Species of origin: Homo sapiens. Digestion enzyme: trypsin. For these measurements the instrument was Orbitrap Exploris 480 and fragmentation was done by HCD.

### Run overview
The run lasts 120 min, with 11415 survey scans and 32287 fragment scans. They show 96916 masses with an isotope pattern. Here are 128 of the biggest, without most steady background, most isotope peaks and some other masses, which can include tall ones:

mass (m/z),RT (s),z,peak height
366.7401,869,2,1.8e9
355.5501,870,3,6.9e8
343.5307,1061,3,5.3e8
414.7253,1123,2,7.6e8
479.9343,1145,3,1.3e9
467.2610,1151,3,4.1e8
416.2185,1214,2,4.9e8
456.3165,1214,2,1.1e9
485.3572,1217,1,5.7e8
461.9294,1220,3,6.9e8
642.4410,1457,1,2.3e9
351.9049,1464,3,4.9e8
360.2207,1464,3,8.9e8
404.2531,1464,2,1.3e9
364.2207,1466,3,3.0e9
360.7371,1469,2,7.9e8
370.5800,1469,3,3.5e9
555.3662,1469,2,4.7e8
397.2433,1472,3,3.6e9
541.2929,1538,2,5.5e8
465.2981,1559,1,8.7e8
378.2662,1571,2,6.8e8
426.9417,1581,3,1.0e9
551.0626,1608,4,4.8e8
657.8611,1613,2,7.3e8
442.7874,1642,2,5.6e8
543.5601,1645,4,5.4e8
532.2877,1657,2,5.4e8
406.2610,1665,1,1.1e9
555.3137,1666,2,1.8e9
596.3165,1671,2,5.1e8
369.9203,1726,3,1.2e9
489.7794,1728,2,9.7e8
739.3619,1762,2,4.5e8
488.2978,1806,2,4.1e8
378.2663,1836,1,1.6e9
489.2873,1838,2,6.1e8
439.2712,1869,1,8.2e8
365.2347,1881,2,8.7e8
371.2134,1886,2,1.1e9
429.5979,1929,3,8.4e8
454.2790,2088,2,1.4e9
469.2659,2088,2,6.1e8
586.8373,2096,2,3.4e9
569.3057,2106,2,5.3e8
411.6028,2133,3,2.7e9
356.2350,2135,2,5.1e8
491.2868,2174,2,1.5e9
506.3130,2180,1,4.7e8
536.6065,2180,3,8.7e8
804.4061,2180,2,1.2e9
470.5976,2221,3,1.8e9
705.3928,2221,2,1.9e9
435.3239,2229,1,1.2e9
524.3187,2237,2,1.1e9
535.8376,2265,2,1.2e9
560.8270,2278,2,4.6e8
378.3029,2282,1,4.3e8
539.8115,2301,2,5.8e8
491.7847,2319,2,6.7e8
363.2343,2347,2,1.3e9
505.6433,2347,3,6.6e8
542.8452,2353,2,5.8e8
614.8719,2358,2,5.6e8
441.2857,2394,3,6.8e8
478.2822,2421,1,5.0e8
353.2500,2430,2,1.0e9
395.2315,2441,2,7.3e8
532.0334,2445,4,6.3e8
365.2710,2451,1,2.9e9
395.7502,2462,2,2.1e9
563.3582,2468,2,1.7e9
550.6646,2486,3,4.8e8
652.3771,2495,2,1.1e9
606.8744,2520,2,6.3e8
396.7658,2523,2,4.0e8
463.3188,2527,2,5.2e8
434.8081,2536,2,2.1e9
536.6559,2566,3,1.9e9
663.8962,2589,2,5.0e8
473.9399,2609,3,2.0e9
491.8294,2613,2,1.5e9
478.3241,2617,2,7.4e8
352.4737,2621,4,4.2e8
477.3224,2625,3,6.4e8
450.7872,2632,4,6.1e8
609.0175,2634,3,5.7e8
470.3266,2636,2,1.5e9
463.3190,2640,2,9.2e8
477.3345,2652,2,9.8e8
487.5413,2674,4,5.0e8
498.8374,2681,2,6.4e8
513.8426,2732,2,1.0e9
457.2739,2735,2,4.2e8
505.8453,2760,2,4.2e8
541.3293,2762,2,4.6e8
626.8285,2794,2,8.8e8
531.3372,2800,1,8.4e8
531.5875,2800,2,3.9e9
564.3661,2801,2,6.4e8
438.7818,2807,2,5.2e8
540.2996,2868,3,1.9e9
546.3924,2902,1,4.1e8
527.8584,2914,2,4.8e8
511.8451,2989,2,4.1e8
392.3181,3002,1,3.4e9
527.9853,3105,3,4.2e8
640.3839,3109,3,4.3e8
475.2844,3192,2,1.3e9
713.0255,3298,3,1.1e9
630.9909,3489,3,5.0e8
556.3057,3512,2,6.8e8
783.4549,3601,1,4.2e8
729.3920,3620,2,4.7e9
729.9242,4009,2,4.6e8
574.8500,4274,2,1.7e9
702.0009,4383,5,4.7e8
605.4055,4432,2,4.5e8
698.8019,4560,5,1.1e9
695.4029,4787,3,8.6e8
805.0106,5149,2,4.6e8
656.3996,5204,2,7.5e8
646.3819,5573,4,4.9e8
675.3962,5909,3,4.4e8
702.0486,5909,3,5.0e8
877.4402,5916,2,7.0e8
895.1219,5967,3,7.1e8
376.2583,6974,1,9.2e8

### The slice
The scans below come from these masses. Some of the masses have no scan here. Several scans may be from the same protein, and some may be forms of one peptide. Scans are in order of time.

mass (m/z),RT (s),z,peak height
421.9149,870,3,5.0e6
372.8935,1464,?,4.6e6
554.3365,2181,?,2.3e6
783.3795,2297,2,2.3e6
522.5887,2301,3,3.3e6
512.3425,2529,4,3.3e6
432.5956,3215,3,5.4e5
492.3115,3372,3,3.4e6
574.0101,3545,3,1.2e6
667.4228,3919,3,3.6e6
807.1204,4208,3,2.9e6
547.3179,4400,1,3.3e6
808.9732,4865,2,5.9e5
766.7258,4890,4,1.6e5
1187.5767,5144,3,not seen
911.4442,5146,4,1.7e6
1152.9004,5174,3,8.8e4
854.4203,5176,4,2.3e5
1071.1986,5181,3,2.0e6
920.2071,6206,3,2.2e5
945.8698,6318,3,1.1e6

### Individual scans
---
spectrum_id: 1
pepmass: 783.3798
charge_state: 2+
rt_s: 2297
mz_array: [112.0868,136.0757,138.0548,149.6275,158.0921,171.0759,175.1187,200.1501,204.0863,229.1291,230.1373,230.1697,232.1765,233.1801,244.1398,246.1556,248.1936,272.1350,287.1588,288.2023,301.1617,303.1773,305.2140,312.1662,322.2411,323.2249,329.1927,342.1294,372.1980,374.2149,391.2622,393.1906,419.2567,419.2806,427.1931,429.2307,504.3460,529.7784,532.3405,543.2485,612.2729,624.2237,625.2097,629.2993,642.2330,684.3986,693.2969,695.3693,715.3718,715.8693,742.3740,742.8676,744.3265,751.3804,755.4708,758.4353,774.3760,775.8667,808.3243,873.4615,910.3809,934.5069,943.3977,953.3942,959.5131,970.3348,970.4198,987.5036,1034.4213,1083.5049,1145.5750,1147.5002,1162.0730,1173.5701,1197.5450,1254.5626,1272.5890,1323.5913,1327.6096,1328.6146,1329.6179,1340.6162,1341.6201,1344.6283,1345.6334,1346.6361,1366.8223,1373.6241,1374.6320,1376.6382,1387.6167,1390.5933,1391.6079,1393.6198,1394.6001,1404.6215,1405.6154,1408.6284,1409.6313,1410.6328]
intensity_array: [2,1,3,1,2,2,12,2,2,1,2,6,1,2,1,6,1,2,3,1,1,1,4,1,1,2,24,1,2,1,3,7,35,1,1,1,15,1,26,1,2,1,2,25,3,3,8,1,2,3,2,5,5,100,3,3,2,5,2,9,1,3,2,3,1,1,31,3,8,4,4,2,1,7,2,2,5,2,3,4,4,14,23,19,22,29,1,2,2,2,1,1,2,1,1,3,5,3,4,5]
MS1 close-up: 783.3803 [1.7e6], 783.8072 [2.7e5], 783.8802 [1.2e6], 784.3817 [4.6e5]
Plausible peptides: {"[TMTpro]-NIPEDNADM[Oxidation]AR": "very strong, 99%"}
Annotation: imm R-NH3 (112.0868) | y_1-NH3 (158.0921) | y_1 (175.1187) | y_2-NH3 (229.1291) | y_2 (246.1556) | intact tag (305.2140) | y_3-CH4SO (329.1927) | int. PED (342.1294) | a_1 (391.2622) | y_3 (393.1906) | b_1 (419.2567) | a_2 (504.3460) | b_2 (532.3405) | y_6-CH4SO (629.2993) | int. PEDNAD (642.2330) | y_6 (693.2969) | y_7-CH4SO (744.3265) | precursor-CH4SO++ (751.3804) | b_4 (758.4353) | precursor-H2O++ (774.3760) | y_7 (808.3243) | b_5 (873.4615) | a_6 (959.5131) | y_9-CH4SO (970.4198) | b_6 (987.5036) | y_9 (1034.4213) | y_10-CH4SO (1083.5049) | a_8 (1145.5750) | y_10 (1147.5002) | b_8 (1173.5701) | b_10-H2O (1373.6241) | b_10-H2O M+1 (1374.6320)

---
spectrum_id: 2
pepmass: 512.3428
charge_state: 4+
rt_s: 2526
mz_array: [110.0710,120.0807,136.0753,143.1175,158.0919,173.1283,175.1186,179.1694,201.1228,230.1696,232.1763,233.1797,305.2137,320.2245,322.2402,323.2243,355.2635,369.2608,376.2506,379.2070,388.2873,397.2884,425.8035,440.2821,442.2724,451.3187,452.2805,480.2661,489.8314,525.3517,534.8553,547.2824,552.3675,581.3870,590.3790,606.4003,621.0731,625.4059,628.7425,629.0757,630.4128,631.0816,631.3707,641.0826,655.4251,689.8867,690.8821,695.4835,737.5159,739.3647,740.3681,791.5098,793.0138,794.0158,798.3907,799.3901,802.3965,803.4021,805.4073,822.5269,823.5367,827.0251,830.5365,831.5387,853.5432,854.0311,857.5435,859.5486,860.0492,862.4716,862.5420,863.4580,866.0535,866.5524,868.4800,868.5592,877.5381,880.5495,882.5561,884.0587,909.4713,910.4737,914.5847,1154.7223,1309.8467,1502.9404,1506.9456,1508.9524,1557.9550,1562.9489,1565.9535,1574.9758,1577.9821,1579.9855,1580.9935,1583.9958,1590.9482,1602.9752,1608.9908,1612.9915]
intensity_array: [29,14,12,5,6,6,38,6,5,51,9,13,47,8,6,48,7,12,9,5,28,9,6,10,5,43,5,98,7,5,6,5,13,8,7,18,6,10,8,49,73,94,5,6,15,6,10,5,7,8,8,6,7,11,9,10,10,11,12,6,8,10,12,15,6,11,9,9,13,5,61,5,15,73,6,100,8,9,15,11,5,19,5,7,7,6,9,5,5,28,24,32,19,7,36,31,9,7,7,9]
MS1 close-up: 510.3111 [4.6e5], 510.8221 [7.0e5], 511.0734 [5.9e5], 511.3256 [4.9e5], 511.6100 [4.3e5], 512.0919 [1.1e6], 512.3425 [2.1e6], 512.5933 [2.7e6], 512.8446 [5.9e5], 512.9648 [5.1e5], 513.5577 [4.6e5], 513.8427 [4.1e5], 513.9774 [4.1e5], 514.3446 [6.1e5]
Plausible peptides: {"[TMTpro]-K[TMTpro]LQANK[TMTpro]K[TMTpro]": "strong, 90%"}
Annotation: intact tag (305.2137) | b_1++ (369.2608) | b_2++ (425.8035) | y_1 (451.3187) | b_3++ (489.8314) | b_4++ (525.3517) | y_4++ (534.8553) | y_6++ (655.4251) | b_1 (737.5159) | y_6 (1309.8467)

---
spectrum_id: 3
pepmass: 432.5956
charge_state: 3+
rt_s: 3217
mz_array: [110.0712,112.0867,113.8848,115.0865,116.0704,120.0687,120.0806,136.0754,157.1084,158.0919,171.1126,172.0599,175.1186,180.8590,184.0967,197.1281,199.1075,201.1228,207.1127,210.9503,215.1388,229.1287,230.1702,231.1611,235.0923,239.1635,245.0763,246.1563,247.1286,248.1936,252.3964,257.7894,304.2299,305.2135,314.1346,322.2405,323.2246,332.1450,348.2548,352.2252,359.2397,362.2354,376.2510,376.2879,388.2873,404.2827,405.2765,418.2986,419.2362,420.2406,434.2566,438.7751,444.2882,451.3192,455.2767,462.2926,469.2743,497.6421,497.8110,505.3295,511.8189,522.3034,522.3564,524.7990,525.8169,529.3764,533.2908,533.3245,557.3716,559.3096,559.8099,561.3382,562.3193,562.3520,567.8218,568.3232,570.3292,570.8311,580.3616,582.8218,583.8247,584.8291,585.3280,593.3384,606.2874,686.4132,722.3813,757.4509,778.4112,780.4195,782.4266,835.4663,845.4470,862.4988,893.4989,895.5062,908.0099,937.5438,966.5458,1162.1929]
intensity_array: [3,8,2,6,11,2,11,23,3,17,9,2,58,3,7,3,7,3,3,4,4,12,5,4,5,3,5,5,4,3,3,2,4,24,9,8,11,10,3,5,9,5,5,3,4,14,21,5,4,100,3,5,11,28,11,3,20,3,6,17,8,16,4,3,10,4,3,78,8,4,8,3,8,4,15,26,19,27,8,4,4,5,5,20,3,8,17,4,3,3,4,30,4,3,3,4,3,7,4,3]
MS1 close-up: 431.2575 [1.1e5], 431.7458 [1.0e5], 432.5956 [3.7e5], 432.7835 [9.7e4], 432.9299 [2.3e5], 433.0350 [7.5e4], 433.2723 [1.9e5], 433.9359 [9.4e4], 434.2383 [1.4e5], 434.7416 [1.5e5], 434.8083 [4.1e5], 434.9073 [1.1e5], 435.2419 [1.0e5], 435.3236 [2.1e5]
Plausible peptides: {"[TMTpro]-RLEAYLAR": "very strong, 99%"}
Annotation: imm R-NH3 (112.0867) | imm Y (136.0754) | y_1-H2O (157.1084) | y_1-NH3 (158.0919) | y_1 (175.1186) | y_2-NH3 (229.1287) | b_1++ (231.1611) | y_2 (246.1563) | intact tag (305.2135) | b_3++ (352.2252) | y_3 (359.2397) | b_5++ (469.2743) | y_4 (522.3034) | b_6++ (525.8169) | b_2-NH3 (557.3716) | b_7++ (561.3382) | y_5 (593.3384) | b_3-NH3 (686.4132) | y_6 (722.3813) | b_4-NH3 (757.4509) | y_7 (835.4663) | b_5 (937.5438)

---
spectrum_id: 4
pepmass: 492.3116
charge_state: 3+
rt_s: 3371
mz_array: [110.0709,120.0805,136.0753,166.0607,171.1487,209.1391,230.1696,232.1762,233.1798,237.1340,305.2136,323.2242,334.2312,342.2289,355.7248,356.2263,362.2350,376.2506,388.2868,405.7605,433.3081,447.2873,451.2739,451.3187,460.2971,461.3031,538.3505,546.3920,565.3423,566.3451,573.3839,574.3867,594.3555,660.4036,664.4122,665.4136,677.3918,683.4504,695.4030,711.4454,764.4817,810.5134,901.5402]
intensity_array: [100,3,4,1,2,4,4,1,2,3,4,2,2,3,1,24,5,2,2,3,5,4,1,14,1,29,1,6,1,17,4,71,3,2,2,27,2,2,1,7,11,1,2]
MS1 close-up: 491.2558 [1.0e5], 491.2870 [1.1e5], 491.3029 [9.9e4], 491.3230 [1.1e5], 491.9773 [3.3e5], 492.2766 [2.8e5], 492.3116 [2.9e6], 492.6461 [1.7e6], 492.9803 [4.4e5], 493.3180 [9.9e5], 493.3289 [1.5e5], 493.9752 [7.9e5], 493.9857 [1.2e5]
Plausible peptides: {"[TMTpro]-GVIHVVDK[TMTpro]": "very strong, 99%"}
Annotation: imm H (110.0709) | int. HV-CO (209.1391) | int. HV (237.1340) | intact tag (305.2136) | b_4++ (356.2263) | b_1 (362.2350) | b_5++ (405.7605) | a_2 (433.3081) | y_5++ (451.2739) | y_1 (451.3187) | b_2 (461.3031) | a_3 (546.3920) | y_2 (566.3451) | b_3 (574.3867) | y_3 (665.4136) | a_4 (683.4504) | b_4 (711.4454) | y_4 (764.4817) | b_5 (810.5134) | y_5 (901.5402)

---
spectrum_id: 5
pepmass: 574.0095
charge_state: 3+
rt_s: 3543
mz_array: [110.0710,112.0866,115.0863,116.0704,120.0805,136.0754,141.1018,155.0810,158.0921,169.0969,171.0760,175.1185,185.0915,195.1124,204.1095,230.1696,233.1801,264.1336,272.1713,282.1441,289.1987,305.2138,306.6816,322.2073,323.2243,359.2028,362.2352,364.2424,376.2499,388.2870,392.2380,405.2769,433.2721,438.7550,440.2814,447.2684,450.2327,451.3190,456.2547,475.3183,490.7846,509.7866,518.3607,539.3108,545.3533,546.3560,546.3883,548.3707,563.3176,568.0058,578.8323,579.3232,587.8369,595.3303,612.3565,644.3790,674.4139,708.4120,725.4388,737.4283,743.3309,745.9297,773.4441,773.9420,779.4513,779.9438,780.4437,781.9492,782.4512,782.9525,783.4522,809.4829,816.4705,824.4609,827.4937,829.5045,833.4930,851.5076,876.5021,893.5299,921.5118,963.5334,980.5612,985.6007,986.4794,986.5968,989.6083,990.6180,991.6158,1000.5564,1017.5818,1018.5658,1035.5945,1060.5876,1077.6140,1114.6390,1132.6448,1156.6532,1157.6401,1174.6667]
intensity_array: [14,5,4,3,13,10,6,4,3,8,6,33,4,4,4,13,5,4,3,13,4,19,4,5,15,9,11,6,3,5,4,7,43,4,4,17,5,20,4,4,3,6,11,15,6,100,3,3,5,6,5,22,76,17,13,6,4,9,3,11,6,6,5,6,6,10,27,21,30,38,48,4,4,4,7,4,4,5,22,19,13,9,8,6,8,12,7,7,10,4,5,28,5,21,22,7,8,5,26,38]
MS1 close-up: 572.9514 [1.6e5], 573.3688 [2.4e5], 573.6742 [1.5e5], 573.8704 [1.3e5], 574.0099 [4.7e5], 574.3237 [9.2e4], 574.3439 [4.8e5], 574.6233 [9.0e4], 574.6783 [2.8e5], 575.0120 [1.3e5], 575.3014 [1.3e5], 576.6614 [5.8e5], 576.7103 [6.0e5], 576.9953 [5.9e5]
Plausible peptides: {"[TMTpro]-GALPPSPALPRPSR": "very strong, 99%"}
Annotation: imm R-NH3 (112.0866) | int. PA-CO (141.1018) | y_1-NH3 (158.0921) | int. PA (169.0969) | y_1 (175.1185) | int. PS (185.0915) | int. PP (195.1124) | int. PPS-H2O (264.1336) | int. PPS (282.1441) | intact tag (305.2138) | y_5++ (306.6816) | y_3 (359.2028) | b_1 (362.2352) | a_2 (405.2769) | b_2 (433.2721) | y_8-NH3++ (438.7550) | y_8++ (447.2684) | int. PPSPA (450.2327) | y_9++ (490.7846) | a_3 (518.3607) | y_10++ (539.3108) | b_3 (546.3560) | int. PPSPAL (563.3176) | precursor-H2O+++ (568.0058) | y_11-H2O++ (578.8323) | y_11-NH3++ (579.3232) | y_11++ (587.8369) | y_5-NH3 (595.3303) | y_5 (612.3565) | y_12++ (644.3790) | y_6-NH3 (708.4120) | y_6 (725.4388) | y_7-NH3 (779.4513) | b_6-H2O (809.4829) | b_6 (827.4937) | y_8-NH3 (876.5021) | y_8 (893.5299) | y_9-NH3 (963.5334) | y_9 (980.5612) | y_10-NH3 (1060.5876) | y_10 (1077.6140) | y_11-H2O (1156.6532) | y_11-NH3 (1157.6401) | y_11 (1174.6667)

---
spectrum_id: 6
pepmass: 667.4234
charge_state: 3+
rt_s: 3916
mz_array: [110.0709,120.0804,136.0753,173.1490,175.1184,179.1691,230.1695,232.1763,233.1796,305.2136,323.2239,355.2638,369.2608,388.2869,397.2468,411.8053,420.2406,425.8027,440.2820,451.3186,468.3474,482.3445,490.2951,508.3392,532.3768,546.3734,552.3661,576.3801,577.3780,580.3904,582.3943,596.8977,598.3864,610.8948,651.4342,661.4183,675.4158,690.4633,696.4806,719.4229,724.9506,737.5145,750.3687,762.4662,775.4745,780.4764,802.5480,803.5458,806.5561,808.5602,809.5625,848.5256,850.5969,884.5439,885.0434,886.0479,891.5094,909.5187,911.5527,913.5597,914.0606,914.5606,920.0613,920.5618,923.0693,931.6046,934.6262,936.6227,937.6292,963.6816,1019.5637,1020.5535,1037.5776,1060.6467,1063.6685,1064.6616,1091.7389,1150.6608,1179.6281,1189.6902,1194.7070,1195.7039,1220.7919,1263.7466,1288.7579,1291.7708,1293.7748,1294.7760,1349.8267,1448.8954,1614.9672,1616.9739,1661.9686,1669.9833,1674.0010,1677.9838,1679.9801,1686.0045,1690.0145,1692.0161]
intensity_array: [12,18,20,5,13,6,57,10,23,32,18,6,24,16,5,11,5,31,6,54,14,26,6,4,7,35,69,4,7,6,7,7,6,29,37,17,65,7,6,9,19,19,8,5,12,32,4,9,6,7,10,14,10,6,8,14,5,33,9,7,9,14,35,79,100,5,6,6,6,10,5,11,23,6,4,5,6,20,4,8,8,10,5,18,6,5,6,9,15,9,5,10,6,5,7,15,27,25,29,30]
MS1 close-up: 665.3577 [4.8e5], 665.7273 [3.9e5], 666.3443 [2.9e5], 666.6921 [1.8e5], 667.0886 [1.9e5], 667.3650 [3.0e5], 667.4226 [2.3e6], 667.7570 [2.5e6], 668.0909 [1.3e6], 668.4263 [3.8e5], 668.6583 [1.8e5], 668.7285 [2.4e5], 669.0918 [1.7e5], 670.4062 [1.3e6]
Plausible peptides: {"[TMTpro]-K[TMTpro]LLQEEVTK[TMTpro]": "very strong, 99%"}
Annotation: intact tag (305.2136) | b_1++ (369.2608) | b_2++ (425.8027) | y_1 (451.3186) | b_3++ (482.3445) | b_4++ (546.3734) | y_2 (552.3661) | b_5++ (610.8948) | y_3 (651.4342) | precursor-H2O+++ (661.4183) | b_6++ (675.4158) | b_7++ (724.9506) | b_1 (737.5145) | y_4-H2O (762.4662) | b_8++ (775.4745) | y_4 (780.4764) | b_2 (850.5969) | y_5-H2O (891.5094) | y_5 (909.5187) | b_3 (963.6816) | y_6-H2O (1019.5637) | y_6-NH3 (1020.5535) | y_6 (1037.5776) | b_4 (1091.7389) | y_7 (1150.6608) | b_5 (1220.7919) | y_8 (1263.7466) | b_6 (1349.8267) | b_7 (1448.8954)

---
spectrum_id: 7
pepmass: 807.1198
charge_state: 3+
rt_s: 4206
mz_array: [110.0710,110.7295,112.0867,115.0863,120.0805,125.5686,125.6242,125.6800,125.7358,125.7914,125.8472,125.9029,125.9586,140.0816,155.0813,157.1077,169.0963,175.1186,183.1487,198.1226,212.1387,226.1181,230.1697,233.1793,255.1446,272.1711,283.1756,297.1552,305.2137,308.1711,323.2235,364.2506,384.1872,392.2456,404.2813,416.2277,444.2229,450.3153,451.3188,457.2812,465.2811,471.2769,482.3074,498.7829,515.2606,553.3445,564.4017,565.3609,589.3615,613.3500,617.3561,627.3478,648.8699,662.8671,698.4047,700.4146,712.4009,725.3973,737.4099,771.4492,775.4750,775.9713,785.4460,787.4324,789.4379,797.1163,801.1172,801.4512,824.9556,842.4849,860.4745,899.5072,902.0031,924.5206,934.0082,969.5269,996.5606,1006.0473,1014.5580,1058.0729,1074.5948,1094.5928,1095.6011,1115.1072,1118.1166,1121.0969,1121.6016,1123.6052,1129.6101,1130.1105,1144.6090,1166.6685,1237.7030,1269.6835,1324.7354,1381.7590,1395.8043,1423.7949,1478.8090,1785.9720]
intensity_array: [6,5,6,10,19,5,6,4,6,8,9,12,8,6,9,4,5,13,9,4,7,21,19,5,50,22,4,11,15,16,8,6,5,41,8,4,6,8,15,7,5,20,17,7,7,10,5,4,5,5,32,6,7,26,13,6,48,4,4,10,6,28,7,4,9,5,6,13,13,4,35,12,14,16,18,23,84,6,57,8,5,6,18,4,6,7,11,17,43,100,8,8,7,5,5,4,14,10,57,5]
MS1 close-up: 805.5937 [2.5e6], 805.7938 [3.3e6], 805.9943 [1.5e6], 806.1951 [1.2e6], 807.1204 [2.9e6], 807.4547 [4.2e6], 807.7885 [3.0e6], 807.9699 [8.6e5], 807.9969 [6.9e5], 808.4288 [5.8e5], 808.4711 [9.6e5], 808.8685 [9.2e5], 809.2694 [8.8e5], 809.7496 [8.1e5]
Plausible peptides: {"[TMTpro]-SPQPARPGSAAVPGAAFAPIPR": "very strong, 99%"}
Annotation: imm R-NH3 (112.0867) | imm F (120.0805) | int. PG (155.0813) | y_1-H2O (157.1077) | int. PA (169.0963) | y_1 (175.1186) | int. PQ-CO (198.1226) | int. PQ (226.1181) | y_2-NH3 (255.1446) | y_2 (272.1711) | int. QPA (297.1552) | intact tag (305.2137) | a_1 (364.2506) | int. PGSAA (384.1872) | b_1 (392.2456) | int. PGAAF (444.2229) | y_4-NH3 (465.2811) | b_6++ (471.2769) | y_4 (482.3074) | y_10++ (498.7829) | int. PGAAFA (515.2606) | y_5 (553.3445) | a_3 (589.3615) | b_3 (617.3561) | b_10++ (627.3478) | b_11++ (662.8671) | y_6 (700.4146) | b_12++ (712.4009) | y_7 (771.4492) | b_5 (785.4460) | b_14++ (789.4379) | precursor-H2O+++ (801.1172) | precursor-NH3+++ (801.4512) | b_15++ (824.9556) | y_8 (842.4849) | b_16++ (860.4745) | y_9 (899.5072) | y_19++ (902.0031) | b_6-NH3 (924.5206) | b_17++ (934.0082) | b_18++ (969.5269) | y_10 (996.5606) | y_21-NH3++ (1006.0473) | y_21++ (1014.5580) | b_20++ (1074.5948) | y_12 (1166.6685) | y_13 (1237.7030) | b_11 (1324.7354) | y_15 (1381.7590) | a_12 (1395.8043) | b_12 (1423.7949) | y_16 (1478.8090) | y_19-NH3 (1785.9720)

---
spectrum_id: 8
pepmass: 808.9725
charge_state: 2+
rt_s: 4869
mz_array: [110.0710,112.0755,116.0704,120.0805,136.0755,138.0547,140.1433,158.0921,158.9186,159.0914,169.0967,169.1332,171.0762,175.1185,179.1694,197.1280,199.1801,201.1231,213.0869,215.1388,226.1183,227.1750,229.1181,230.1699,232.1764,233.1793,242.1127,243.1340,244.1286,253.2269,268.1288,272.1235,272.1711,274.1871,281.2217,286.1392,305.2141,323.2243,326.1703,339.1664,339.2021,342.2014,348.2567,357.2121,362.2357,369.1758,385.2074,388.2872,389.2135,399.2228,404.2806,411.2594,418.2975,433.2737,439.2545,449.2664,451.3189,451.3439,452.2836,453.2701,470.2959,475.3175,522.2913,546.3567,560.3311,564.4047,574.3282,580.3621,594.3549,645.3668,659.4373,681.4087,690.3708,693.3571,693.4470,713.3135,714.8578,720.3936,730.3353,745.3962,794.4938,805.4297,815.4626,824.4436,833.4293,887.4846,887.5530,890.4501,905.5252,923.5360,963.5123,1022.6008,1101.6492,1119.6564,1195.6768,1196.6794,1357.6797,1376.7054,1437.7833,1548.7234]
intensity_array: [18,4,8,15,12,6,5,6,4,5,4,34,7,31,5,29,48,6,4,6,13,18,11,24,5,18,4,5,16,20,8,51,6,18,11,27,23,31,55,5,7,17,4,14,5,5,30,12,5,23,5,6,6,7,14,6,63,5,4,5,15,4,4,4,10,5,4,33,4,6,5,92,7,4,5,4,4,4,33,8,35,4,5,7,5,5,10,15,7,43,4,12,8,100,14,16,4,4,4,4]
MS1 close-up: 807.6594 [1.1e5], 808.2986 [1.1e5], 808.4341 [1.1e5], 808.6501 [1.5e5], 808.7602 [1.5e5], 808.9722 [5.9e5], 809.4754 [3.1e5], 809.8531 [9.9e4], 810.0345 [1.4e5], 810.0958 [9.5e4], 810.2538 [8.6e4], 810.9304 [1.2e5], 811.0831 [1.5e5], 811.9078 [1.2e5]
Plausible peptides: {"IIDGVPVEITEK[TMTpro]": "very strong, 99%"}
Annotation: a_2 (199.1801) | b_2 (227.1750) | int. DGV (272.1235) | int. IDG (286.1392) | intact tag (305.2141) | int. PVE (326.1703) | b_3 (342.2014) | int. DGVP (369.1758) | int. IDGV (385.2074) | b_4 (399.2228) | int. PVEI (439.2545) | y_1 (451.3189) | y_7++ (560.3311) | y_2 (580.3621) | y_3 (681.4087) | y_4 (794.4938) | y_5-H2O (905.5252) | y_5 (923.5360) | y_6 (1022.6008) | y_7-H2O (1101.6492) | y_7 (1119.6564)

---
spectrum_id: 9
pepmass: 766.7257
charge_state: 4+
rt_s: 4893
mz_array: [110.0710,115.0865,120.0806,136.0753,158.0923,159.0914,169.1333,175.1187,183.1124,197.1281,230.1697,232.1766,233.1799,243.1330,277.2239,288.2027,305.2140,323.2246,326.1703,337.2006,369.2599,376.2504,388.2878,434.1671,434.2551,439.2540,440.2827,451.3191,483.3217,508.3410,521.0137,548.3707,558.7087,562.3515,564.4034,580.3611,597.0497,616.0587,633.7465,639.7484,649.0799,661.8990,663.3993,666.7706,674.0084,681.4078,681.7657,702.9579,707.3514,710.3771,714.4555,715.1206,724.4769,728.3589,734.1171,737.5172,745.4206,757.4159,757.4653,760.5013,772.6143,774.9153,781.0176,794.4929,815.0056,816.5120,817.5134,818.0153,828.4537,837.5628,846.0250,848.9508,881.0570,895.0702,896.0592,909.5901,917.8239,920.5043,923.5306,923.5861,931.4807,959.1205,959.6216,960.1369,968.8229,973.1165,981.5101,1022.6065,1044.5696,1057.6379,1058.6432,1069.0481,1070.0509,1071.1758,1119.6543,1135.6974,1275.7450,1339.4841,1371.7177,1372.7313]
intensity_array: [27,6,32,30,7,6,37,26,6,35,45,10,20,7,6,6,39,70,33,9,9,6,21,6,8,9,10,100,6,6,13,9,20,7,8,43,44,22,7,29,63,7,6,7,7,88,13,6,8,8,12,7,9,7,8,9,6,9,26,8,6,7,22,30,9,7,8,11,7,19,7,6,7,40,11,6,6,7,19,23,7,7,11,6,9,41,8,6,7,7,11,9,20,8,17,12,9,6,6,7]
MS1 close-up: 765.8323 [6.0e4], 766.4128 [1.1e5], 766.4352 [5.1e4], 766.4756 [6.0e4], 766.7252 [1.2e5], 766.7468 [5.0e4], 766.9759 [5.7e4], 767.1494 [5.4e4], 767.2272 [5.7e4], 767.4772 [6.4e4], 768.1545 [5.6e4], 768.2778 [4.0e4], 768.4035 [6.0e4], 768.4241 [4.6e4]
Plausible peptides: unknown

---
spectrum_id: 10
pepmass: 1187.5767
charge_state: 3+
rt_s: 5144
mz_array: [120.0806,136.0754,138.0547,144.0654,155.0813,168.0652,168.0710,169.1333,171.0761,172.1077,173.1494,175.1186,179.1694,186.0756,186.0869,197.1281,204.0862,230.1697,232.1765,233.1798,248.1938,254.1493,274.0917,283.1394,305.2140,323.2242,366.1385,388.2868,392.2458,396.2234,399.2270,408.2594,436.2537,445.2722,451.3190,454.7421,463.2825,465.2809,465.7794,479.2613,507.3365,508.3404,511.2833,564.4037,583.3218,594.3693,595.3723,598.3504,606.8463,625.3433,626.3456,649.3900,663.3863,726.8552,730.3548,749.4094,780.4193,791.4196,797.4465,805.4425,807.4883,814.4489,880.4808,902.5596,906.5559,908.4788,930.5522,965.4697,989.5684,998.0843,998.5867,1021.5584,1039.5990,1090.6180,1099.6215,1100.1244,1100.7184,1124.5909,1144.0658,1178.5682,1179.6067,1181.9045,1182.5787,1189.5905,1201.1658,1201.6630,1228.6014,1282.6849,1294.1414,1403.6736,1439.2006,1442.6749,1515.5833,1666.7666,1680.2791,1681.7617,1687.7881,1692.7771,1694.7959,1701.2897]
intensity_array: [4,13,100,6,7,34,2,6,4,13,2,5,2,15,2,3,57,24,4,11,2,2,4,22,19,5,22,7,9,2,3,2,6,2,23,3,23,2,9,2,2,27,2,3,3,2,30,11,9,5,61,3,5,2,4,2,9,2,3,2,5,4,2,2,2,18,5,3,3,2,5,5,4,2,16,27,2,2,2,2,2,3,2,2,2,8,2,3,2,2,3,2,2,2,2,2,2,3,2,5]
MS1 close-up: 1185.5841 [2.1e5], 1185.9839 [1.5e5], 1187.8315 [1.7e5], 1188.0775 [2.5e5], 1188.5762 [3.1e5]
Plausible peptides: {"[TMTpro]-EVNDTLLVNELK[TMTpro] carrying about 1566 Da of N-glycan of unsettled composition": "strong, 90%"}
Annotation: HexNAc fragment (138.0547) | HexNAc fragment (144.0654) | HexNAc-2H2O (168.0652) | HexNAc-H2O (186.0756) | HexNAc (204.0862) | intact tag (305.2140) | HexHexNAc (366.1385) | y_5-NH3++ (445.2722) | y_1 (451.3190) | y_2 (564.4037) | y_4 (807.4883) | y_5 (906.5559) | Y0++ (998.0843) | Y0++ M+1 (998.5867) | Y1++ (1099.6215) | Y1++ M+1 (1100.1244) | Y2++ (1201.1658)

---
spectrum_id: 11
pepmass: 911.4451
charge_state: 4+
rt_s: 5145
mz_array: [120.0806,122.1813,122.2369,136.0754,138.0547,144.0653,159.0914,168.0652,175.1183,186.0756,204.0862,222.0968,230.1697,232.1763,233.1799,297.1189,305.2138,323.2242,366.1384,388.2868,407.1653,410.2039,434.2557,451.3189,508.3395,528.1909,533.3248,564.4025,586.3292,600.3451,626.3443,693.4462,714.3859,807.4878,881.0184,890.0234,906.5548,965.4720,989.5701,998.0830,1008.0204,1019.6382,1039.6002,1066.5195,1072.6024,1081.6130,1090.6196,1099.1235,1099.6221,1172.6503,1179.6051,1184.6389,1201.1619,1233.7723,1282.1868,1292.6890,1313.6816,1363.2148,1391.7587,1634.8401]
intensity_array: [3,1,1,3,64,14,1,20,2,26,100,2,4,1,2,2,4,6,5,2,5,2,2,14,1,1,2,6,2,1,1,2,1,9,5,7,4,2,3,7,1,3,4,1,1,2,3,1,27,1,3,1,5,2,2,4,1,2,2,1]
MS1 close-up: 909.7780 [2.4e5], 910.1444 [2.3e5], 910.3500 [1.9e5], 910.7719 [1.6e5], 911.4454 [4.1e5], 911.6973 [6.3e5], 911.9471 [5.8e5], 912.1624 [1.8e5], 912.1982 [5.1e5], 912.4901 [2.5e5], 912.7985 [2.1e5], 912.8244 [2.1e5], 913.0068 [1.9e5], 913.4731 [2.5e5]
Plausible peptides: {"[TMTpro]-EVN[Glycan:HexNAc5Hex3Fuc1]DTLLVNELK[TMTpro]": "strong, 90%"}
Annotation: HexNAc fragment (138.0547) | HexNAc fragment (144.0653) | HexNAc-2H2O (168.0652) | HexNAc-H2O (186.0756) | HexNAc (204.0862) | intact tag (305.2138) | HexHexNAc (366.1384) | b_1 (434.2557) | y_1 (451.3189) | Hex2HexNAc (528.1909) | b_2 (533.3248) | y_2 (564.4025) | y_3 (693.4462) | y_4 (807.4878) | y_5 (906.5548) | Y0++ (998.0830) | y_6 (1019.6382) | Y1++ (1099.6221) | Y1+Fuc++ (1172.6503) | Y2++ (1201.1619) | y_8 (1233.7723) | Y3++ (1282.1868) | Y4++ (1363.2148)

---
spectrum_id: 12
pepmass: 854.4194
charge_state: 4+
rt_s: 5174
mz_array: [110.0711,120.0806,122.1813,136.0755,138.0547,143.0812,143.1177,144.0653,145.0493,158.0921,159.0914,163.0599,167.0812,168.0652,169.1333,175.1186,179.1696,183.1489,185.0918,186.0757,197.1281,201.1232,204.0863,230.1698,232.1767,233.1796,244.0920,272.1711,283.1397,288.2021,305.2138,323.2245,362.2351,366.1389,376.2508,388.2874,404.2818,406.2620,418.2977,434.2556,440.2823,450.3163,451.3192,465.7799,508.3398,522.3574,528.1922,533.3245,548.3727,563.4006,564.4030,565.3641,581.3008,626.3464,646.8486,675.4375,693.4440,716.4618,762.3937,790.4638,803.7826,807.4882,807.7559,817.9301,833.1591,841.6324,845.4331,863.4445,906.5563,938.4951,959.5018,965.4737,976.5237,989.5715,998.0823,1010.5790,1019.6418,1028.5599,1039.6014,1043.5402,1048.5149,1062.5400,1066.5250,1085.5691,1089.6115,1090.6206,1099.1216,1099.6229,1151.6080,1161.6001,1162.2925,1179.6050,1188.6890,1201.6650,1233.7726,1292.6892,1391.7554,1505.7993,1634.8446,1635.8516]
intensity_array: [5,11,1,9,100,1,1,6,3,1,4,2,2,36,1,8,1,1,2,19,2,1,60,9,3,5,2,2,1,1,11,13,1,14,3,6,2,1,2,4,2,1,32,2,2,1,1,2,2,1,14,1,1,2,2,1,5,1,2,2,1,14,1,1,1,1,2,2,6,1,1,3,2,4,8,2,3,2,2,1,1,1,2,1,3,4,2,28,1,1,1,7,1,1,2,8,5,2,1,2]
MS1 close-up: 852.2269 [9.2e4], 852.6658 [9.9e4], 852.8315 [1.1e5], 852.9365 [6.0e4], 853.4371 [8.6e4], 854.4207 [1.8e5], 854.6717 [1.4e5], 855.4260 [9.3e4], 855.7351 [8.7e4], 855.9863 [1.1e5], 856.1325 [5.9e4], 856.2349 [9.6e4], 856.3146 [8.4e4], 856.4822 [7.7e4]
Plausible peptides: {"[TMTpro]-EVN[Glycan:HexNAc3Hex5]DTLLVNELK[TMTpro]": "strong, 90%"}
Annotation: HexNAc fragment (138.0547) | HexNAc fragment (144.0653) | HexNAc-2H2O (168.0652) | HexNAc-H2O (186.0757) | HexNAc (204.0863) | int. NE (244.0920) | intact tag (305.2138) | HexHexNAc (366.1389) | a_1 (406.2620) | b_1 (434.2556) | y_1 (451.3192) | Hex2HexNAc (528.1922) | b_2 (533.3245) | y_2 (564.4030) | y_3-H2O (675.4375) | y_3 (693.4440) | b_4 (762.3937) | y_4-NH3 (790.4638) | y_4 (807.4882) | b_5-H2O (845.4331) | b_5 (863.4445) | y_5 (906.5563) | b_6-NH3 (959.5018) | b_6 (976.5237) | Y0++ (998.0823) | y_6 (1019.6418) | b_7 (1089.6115) | Y1++ (1099.6229) | y_8 (1233.7726)

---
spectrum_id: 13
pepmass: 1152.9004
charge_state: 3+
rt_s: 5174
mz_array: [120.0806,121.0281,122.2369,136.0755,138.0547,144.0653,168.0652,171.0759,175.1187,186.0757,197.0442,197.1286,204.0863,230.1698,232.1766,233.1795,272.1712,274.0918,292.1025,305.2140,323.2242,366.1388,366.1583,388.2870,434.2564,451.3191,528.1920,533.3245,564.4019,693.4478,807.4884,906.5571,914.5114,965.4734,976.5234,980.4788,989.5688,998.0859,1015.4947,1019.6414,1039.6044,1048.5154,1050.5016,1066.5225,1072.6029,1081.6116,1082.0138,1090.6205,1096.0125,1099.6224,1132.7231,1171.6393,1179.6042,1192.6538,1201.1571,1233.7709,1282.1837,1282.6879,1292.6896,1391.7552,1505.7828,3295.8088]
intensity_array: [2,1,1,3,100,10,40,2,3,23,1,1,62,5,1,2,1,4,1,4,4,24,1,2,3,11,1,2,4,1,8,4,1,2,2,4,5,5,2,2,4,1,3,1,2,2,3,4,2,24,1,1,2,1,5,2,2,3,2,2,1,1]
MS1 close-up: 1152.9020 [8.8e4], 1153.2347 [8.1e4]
Plausible peptides: {"[TMTpro]-EVNDTLLVNELK[TMTpro] carrying about 1461 Da of N-glycan of unsettled composition, taking the precursor as the M+1 isotope peak": "strong, 90%"}
Annotation: HexNAc fragment (138.0547) | HexNAc fragment (144.0653) | HexNAc-2H2O (168.0652) | HexNAc-H2O (186.0757) | HexNAc (204.0863) | intact tag (305.2140) | HexHexNAc (366.1388) | b_1 (434.2564) | y_1 (451.3191) | Hex2HexNAc (528.1920) | b_2 (533.3245) | y_2 (564.4019) | y_3 (693.4478) | y_4 (807.4884) | y_5 (906.5571) | b_6 (976.5234) | Y0++ (998.0859) | y_6 (1019.6414) | Y1++ (1099.6224) | y_7 (1132.7231) | Y2++ (1201.1571) | y_8 (1233.7709) | Y3++ (1282.1837) | Y3++ M+1 (1282.6879)

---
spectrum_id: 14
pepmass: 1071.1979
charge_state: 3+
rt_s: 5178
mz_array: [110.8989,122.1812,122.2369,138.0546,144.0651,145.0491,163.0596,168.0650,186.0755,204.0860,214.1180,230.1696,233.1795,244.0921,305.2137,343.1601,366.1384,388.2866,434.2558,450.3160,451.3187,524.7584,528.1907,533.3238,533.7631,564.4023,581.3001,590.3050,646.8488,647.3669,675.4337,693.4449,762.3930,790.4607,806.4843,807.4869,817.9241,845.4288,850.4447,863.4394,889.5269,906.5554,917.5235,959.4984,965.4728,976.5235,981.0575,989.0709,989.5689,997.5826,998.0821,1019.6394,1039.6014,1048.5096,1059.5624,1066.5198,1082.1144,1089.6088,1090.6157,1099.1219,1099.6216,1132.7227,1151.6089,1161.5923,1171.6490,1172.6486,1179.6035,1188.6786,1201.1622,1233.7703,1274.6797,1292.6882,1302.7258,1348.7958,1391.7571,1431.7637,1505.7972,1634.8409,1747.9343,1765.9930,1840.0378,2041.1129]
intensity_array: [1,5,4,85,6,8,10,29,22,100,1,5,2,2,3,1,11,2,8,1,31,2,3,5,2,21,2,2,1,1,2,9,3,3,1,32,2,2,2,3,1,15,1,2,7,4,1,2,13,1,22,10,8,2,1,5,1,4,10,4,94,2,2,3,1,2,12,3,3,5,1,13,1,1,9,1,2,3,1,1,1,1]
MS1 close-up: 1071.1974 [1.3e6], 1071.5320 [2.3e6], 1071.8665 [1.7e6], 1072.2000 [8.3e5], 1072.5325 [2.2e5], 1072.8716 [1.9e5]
Plausible peptides: {"[TMTpro]-EVNDTLLVNELK[TMTpro], glycosylated (about 1216 Da of glycan, composition uncertain)": "strong, 90%"}
Annotation: HexNAc fragment (138.0546) | HexNAc fragment (144.0651) | HexNAc-2H2O (168.0650) | HexNAc-H2O (186.0755) | HexNAc (204.0860) | int. VN (214.1180) | int. NE (244.0921) | intact tag (305.2137) | int. VNE (343.1601) | HexHexNAc (366.1384) | b_1 (434.2558) | y_1 (451.3187) | Hex2HexNAc (528.1907) | b_2 (533.3238) | y_2 (564.4023) | b_3 (647.3669) | y_3-H2O (675.4337) | y_3 (693.4449) | b_4 (762.3930) | y_4-NH3 (790.4607) | y_4 (807.4869) | b_5-H2O (845.4288) | b_5 (863.4394) | y_5-NH3 (889.5269) | y_5 (906.5554) | b_6-NH3 (959.4984) | b_6 (976.5235) | Y0++ (998.0821) | y_6 (1019.6394) | b_7 (1089.6088) | Y1++ (1099.6216) | y_7 (1132.7227) | b_8-NH3 (1171.6490) | b_8 (1188.6786) | Y2++ (1201.1622) | y_8 (1233.7703) | b_9 (1302.7258) | y_9 (1348.7958) | b_10 (1431.7637)

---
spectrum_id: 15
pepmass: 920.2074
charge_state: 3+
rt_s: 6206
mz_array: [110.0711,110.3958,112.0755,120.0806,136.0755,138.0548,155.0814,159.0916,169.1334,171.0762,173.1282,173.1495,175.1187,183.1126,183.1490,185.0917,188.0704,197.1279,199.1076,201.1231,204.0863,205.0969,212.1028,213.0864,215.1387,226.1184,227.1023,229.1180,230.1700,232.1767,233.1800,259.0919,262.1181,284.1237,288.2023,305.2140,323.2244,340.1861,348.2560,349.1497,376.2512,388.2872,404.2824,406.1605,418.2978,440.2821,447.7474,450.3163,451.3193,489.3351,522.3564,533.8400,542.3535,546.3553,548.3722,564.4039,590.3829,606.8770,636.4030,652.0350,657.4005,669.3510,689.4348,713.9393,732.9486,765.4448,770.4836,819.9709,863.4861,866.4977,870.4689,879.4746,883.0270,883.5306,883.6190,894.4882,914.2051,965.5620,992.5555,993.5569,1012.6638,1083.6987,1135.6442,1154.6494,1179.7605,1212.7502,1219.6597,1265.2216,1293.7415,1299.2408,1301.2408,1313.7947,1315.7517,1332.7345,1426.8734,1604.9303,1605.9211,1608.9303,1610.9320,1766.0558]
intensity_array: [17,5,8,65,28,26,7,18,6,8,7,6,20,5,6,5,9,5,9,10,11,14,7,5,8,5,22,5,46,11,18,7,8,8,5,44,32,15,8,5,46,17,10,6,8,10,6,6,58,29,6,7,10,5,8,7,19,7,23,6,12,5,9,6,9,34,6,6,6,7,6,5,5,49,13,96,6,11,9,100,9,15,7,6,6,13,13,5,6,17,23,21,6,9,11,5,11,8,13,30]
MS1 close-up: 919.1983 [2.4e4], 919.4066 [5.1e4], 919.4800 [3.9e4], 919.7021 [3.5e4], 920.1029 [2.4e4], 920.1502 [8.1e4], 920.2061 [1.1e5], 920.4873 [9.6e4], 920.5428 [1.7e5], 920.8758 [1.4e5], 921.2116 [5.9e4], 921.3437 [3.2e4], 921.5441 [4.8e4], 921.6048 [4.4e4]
Plausible peptides: {"[TMTpro]-ALFEEVPELLTEAEK[TMTpro]K[TMTpro]": "very strong, 99%"}
Annotation: imm F (120.0806) | int. VP-CO (169.1334) | int. VP (197.1279) | int. PE-CO (199.1076) | int. EV-CO (201.1231) | int. LT (215.1387) | int. PE (227.1023) | int. EV (229.1180) | int. EE (259.0919) | intact tag (305.2140) | int. PEL (340.1861) | a_1 (348.2560) | b_1 (376.2512) | int. FEE (406.1605) | y_1 (451.3193) | b_2 (489.3351) | y_4-NH3++ (533.8400) | y_4++ (542.3535) | y_5++ (606.8770) | b_3 (636.4030) | y_6++ (657.4005) | y_7++ (713.9393) | b_4 (765.4448) | y_8++ (770.4836) | a_5 (866.4977) | y_10++ (883.5306) | y_2 (883.6190) | b_5 (894.4882) | precursor-H2O+++ (914.2051) | a_6 (965.5620) | b_6 (993.5569) | y_3 (1012.6638) | y_4 (1083.6987) | y_14++ (1135.6442) | b_15++ (1154.6494) | y_5 (1212.7502) | b_8 (1219.6597) | y_6 (1313.7947) | b_9 (1332.7345) | y_7 (1426.8734) | y_10 (1766.0558)

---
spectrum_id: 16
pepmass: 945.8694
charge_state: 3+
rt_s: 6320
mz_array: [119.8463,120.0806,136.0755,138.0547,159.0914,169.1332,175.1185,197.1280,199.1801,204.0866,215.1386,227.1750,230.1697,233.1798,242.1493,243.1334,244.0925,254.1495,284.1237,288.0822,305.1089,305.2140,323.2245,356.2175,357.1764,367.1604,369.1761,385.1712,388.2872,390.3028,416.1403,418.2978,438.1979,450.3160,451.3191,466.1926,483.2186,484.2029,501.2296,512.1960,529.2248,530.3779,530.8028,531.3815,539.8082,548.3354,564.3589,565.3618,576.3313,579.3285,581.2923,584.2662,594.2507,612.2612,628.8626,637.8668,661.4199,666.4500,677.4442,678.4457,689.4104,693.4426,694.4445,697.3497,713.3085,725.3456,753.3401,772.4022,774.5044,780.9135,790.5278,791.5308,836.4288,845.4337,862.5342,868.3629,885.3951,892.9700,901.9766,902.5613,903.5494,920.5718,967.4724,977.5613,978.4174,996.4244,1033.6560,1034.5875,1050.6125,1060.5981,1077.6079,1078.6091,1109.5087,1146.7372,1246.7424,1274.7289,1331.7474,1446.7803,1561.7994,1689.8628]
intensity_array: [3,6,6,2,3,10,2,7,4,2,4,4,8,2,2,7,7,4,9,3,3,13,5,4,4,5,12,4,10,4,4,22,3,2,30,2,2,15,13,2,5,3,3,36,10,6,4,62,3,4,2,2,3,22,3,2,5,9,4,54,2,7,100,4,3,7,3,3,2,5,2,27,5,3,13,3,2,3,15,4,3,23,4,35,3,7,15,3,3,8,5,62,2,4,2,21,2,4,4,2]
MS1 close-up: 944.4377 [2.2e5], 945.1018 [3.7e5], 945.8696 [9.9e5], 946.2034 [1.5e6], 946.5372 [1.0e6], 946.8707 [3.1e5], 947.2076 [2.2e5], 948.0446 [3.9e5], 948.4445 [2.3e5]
Plausible peptides: {"[TMTpro]-LLYPADTPVGN[Deamidated]DQLLEILNK[TMTpro]": "strong, 85%", "[TMTpro]-LLYPADTPVGNDQ[Deamidated]LLEILNK[TMTpro]": "very weak, 15%"}
The doubt is over which residue is modified.
Annotation, taking the likeliest candidate: imm Y (136.0755) | int. PV-CO (169.1332) | int. PV (197.1280) | int. LL-CO (199.1801) | int. LE-CO (215.1386) | int. LL (227.1750) | int. QL (242.1493) | int. LE (243.1334) | int. DQ (244.0925) | int. PVG (254.1495) | int. PAD (284.1237) | int. GN[Deamidated]D (288.0822) | intact tag (305.2140) | int. LLE (356.2175) | int. DQL (357.1764) | int. PVGN[Deamidated] (369.1761) | int. PADT (385.1712) | a_1 (390.3028) | int. GN[Deamidated]DQ (416.1403) | b_1 (418.2978) | y_1 (451.3191) | int. PVGN[Deamidated]D (484.2029) | b_2 (531.3815) | y_2-NH3 (548.3354) | y_2 (565.3618) | int. PADTPV (581.2923) | int. PVGN[Deamidated]DQ (612.2612) | y_3-NH3 (661.4199) | a_3 (666.4500) | y_3 (678.4457) | b_3 (694.4445) | y_4-NH3 (774.5044) | y_4 (791.5308) | b_5 (862.5342) | y_5-H2O (902.5613) | y_5-NH3 (903.5494) | y_5 (920.5718) | b_6 (977.5613) | y_6 (1033.6560) | a_7 (1050.6125) | b_7-H2O (1060.5981) | b_7 (1078.6091) | y_7 (1146.7372) | a_9 (1246.7424) | b_9 (1274.7289) | b_10 (1331.7474) | b_11 (1446.7803) | b_12 (1561.7994) | b_13 (1689.8628)

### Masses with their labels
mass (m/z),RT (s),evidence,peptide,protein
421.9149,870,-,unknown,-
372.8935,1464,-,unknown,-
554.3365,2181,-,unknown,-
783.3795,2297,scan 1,[TMTpro]-NIPEDNADM[Oxidation]AR,ATIC
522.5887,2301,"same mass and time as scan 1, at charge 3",[TMTpro]-NIPEDNADM[Oxidation]AR,ATIC
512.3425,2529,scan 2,[TMTpro]-K[TMTpro]LQANK[TMTpro]K[TMTpro],POSTN
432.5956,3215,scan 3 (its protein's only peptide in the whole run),[TMTpro]-RLEAYLAR,NES (rests on one peptide)
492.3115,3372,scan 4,[TMTpro]-GVIHVVDK[TMTpro],POSTN
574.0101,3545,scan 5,[TMTpro]-GALPPSPALPRPSR,SYNPO (or a close relative)
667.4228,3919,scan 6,[TMTpro]-K[TMTpro]LLQEEVTK[TMTpro],POSTN
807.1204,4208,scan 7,[TMTpro]-SPQPARPGSAAVPGAAFAPIPR,SYNPO
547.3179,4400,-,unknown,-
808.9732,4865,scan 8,IIDGVPVEITEK[TMTpro],POSTN
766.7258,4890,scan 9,unknown,-
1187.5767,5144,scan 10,[TMTpro]-EVNDTLLVNELK[TMTpro] carrying about 1566 Da of N-glycan of unsettled composition,POSTN
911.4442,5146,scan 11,[TMTpro]-EVN[Glycan:HexNAc5Hex3Fuc1]DTLLVNELK[TMTpro],POSTN
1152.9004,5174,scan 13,"[TMTpro]-EVNDTLLVNELK[TMTpro] carrying about 1461 Da of N-glycan of unsettled composition, taking the precursor as the M+1 isotope peak",POSTN
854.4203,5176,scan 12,[TMTpro]-EVN[Glycan:HexNAc3Hex5]DTLLVNELK[TMTpro],POSTN
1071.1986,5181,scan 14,[TMTpro]-EVNDTLLVNELK[TMTpro] carrying about 1216 Da of N-glycan of unsettled composition,POSTN
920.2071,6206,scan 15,[TMTpro]-ALFEEVPELLTEAEK[TMTpro]K[TMTpro],ATIC
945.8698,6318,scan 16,[TMTpro]-LLYPADTPVGN[Deamidated]DQLLEILNK[TMTpro] (site uncertain),POSTN

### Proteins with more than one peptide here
- Scans 1 and 15: 2 peptides of Bifunctional purine biosynthesis protein ATIC (ATIC, P31939). These scans cover residues 80-90 and 510-525 of its 592 residues.
- Scans 2, 4, 6, 8, 10, 11, 12, 13, 14 and 16: 6 peptides of Periostin (POSTN, Q15063). These scans cover residues 597-608, 619-646, 736-747, 778-786 and 816-822 of its 836 residues.
- Scans 5 and 7: 2 peptides of Isoform 2 of Synaptopodin (SYNPO, Q8N3V7-2). These scans cover residues 605-618 and 804-825 of its 903 residues. 1 of the peptides could also come from a close relative.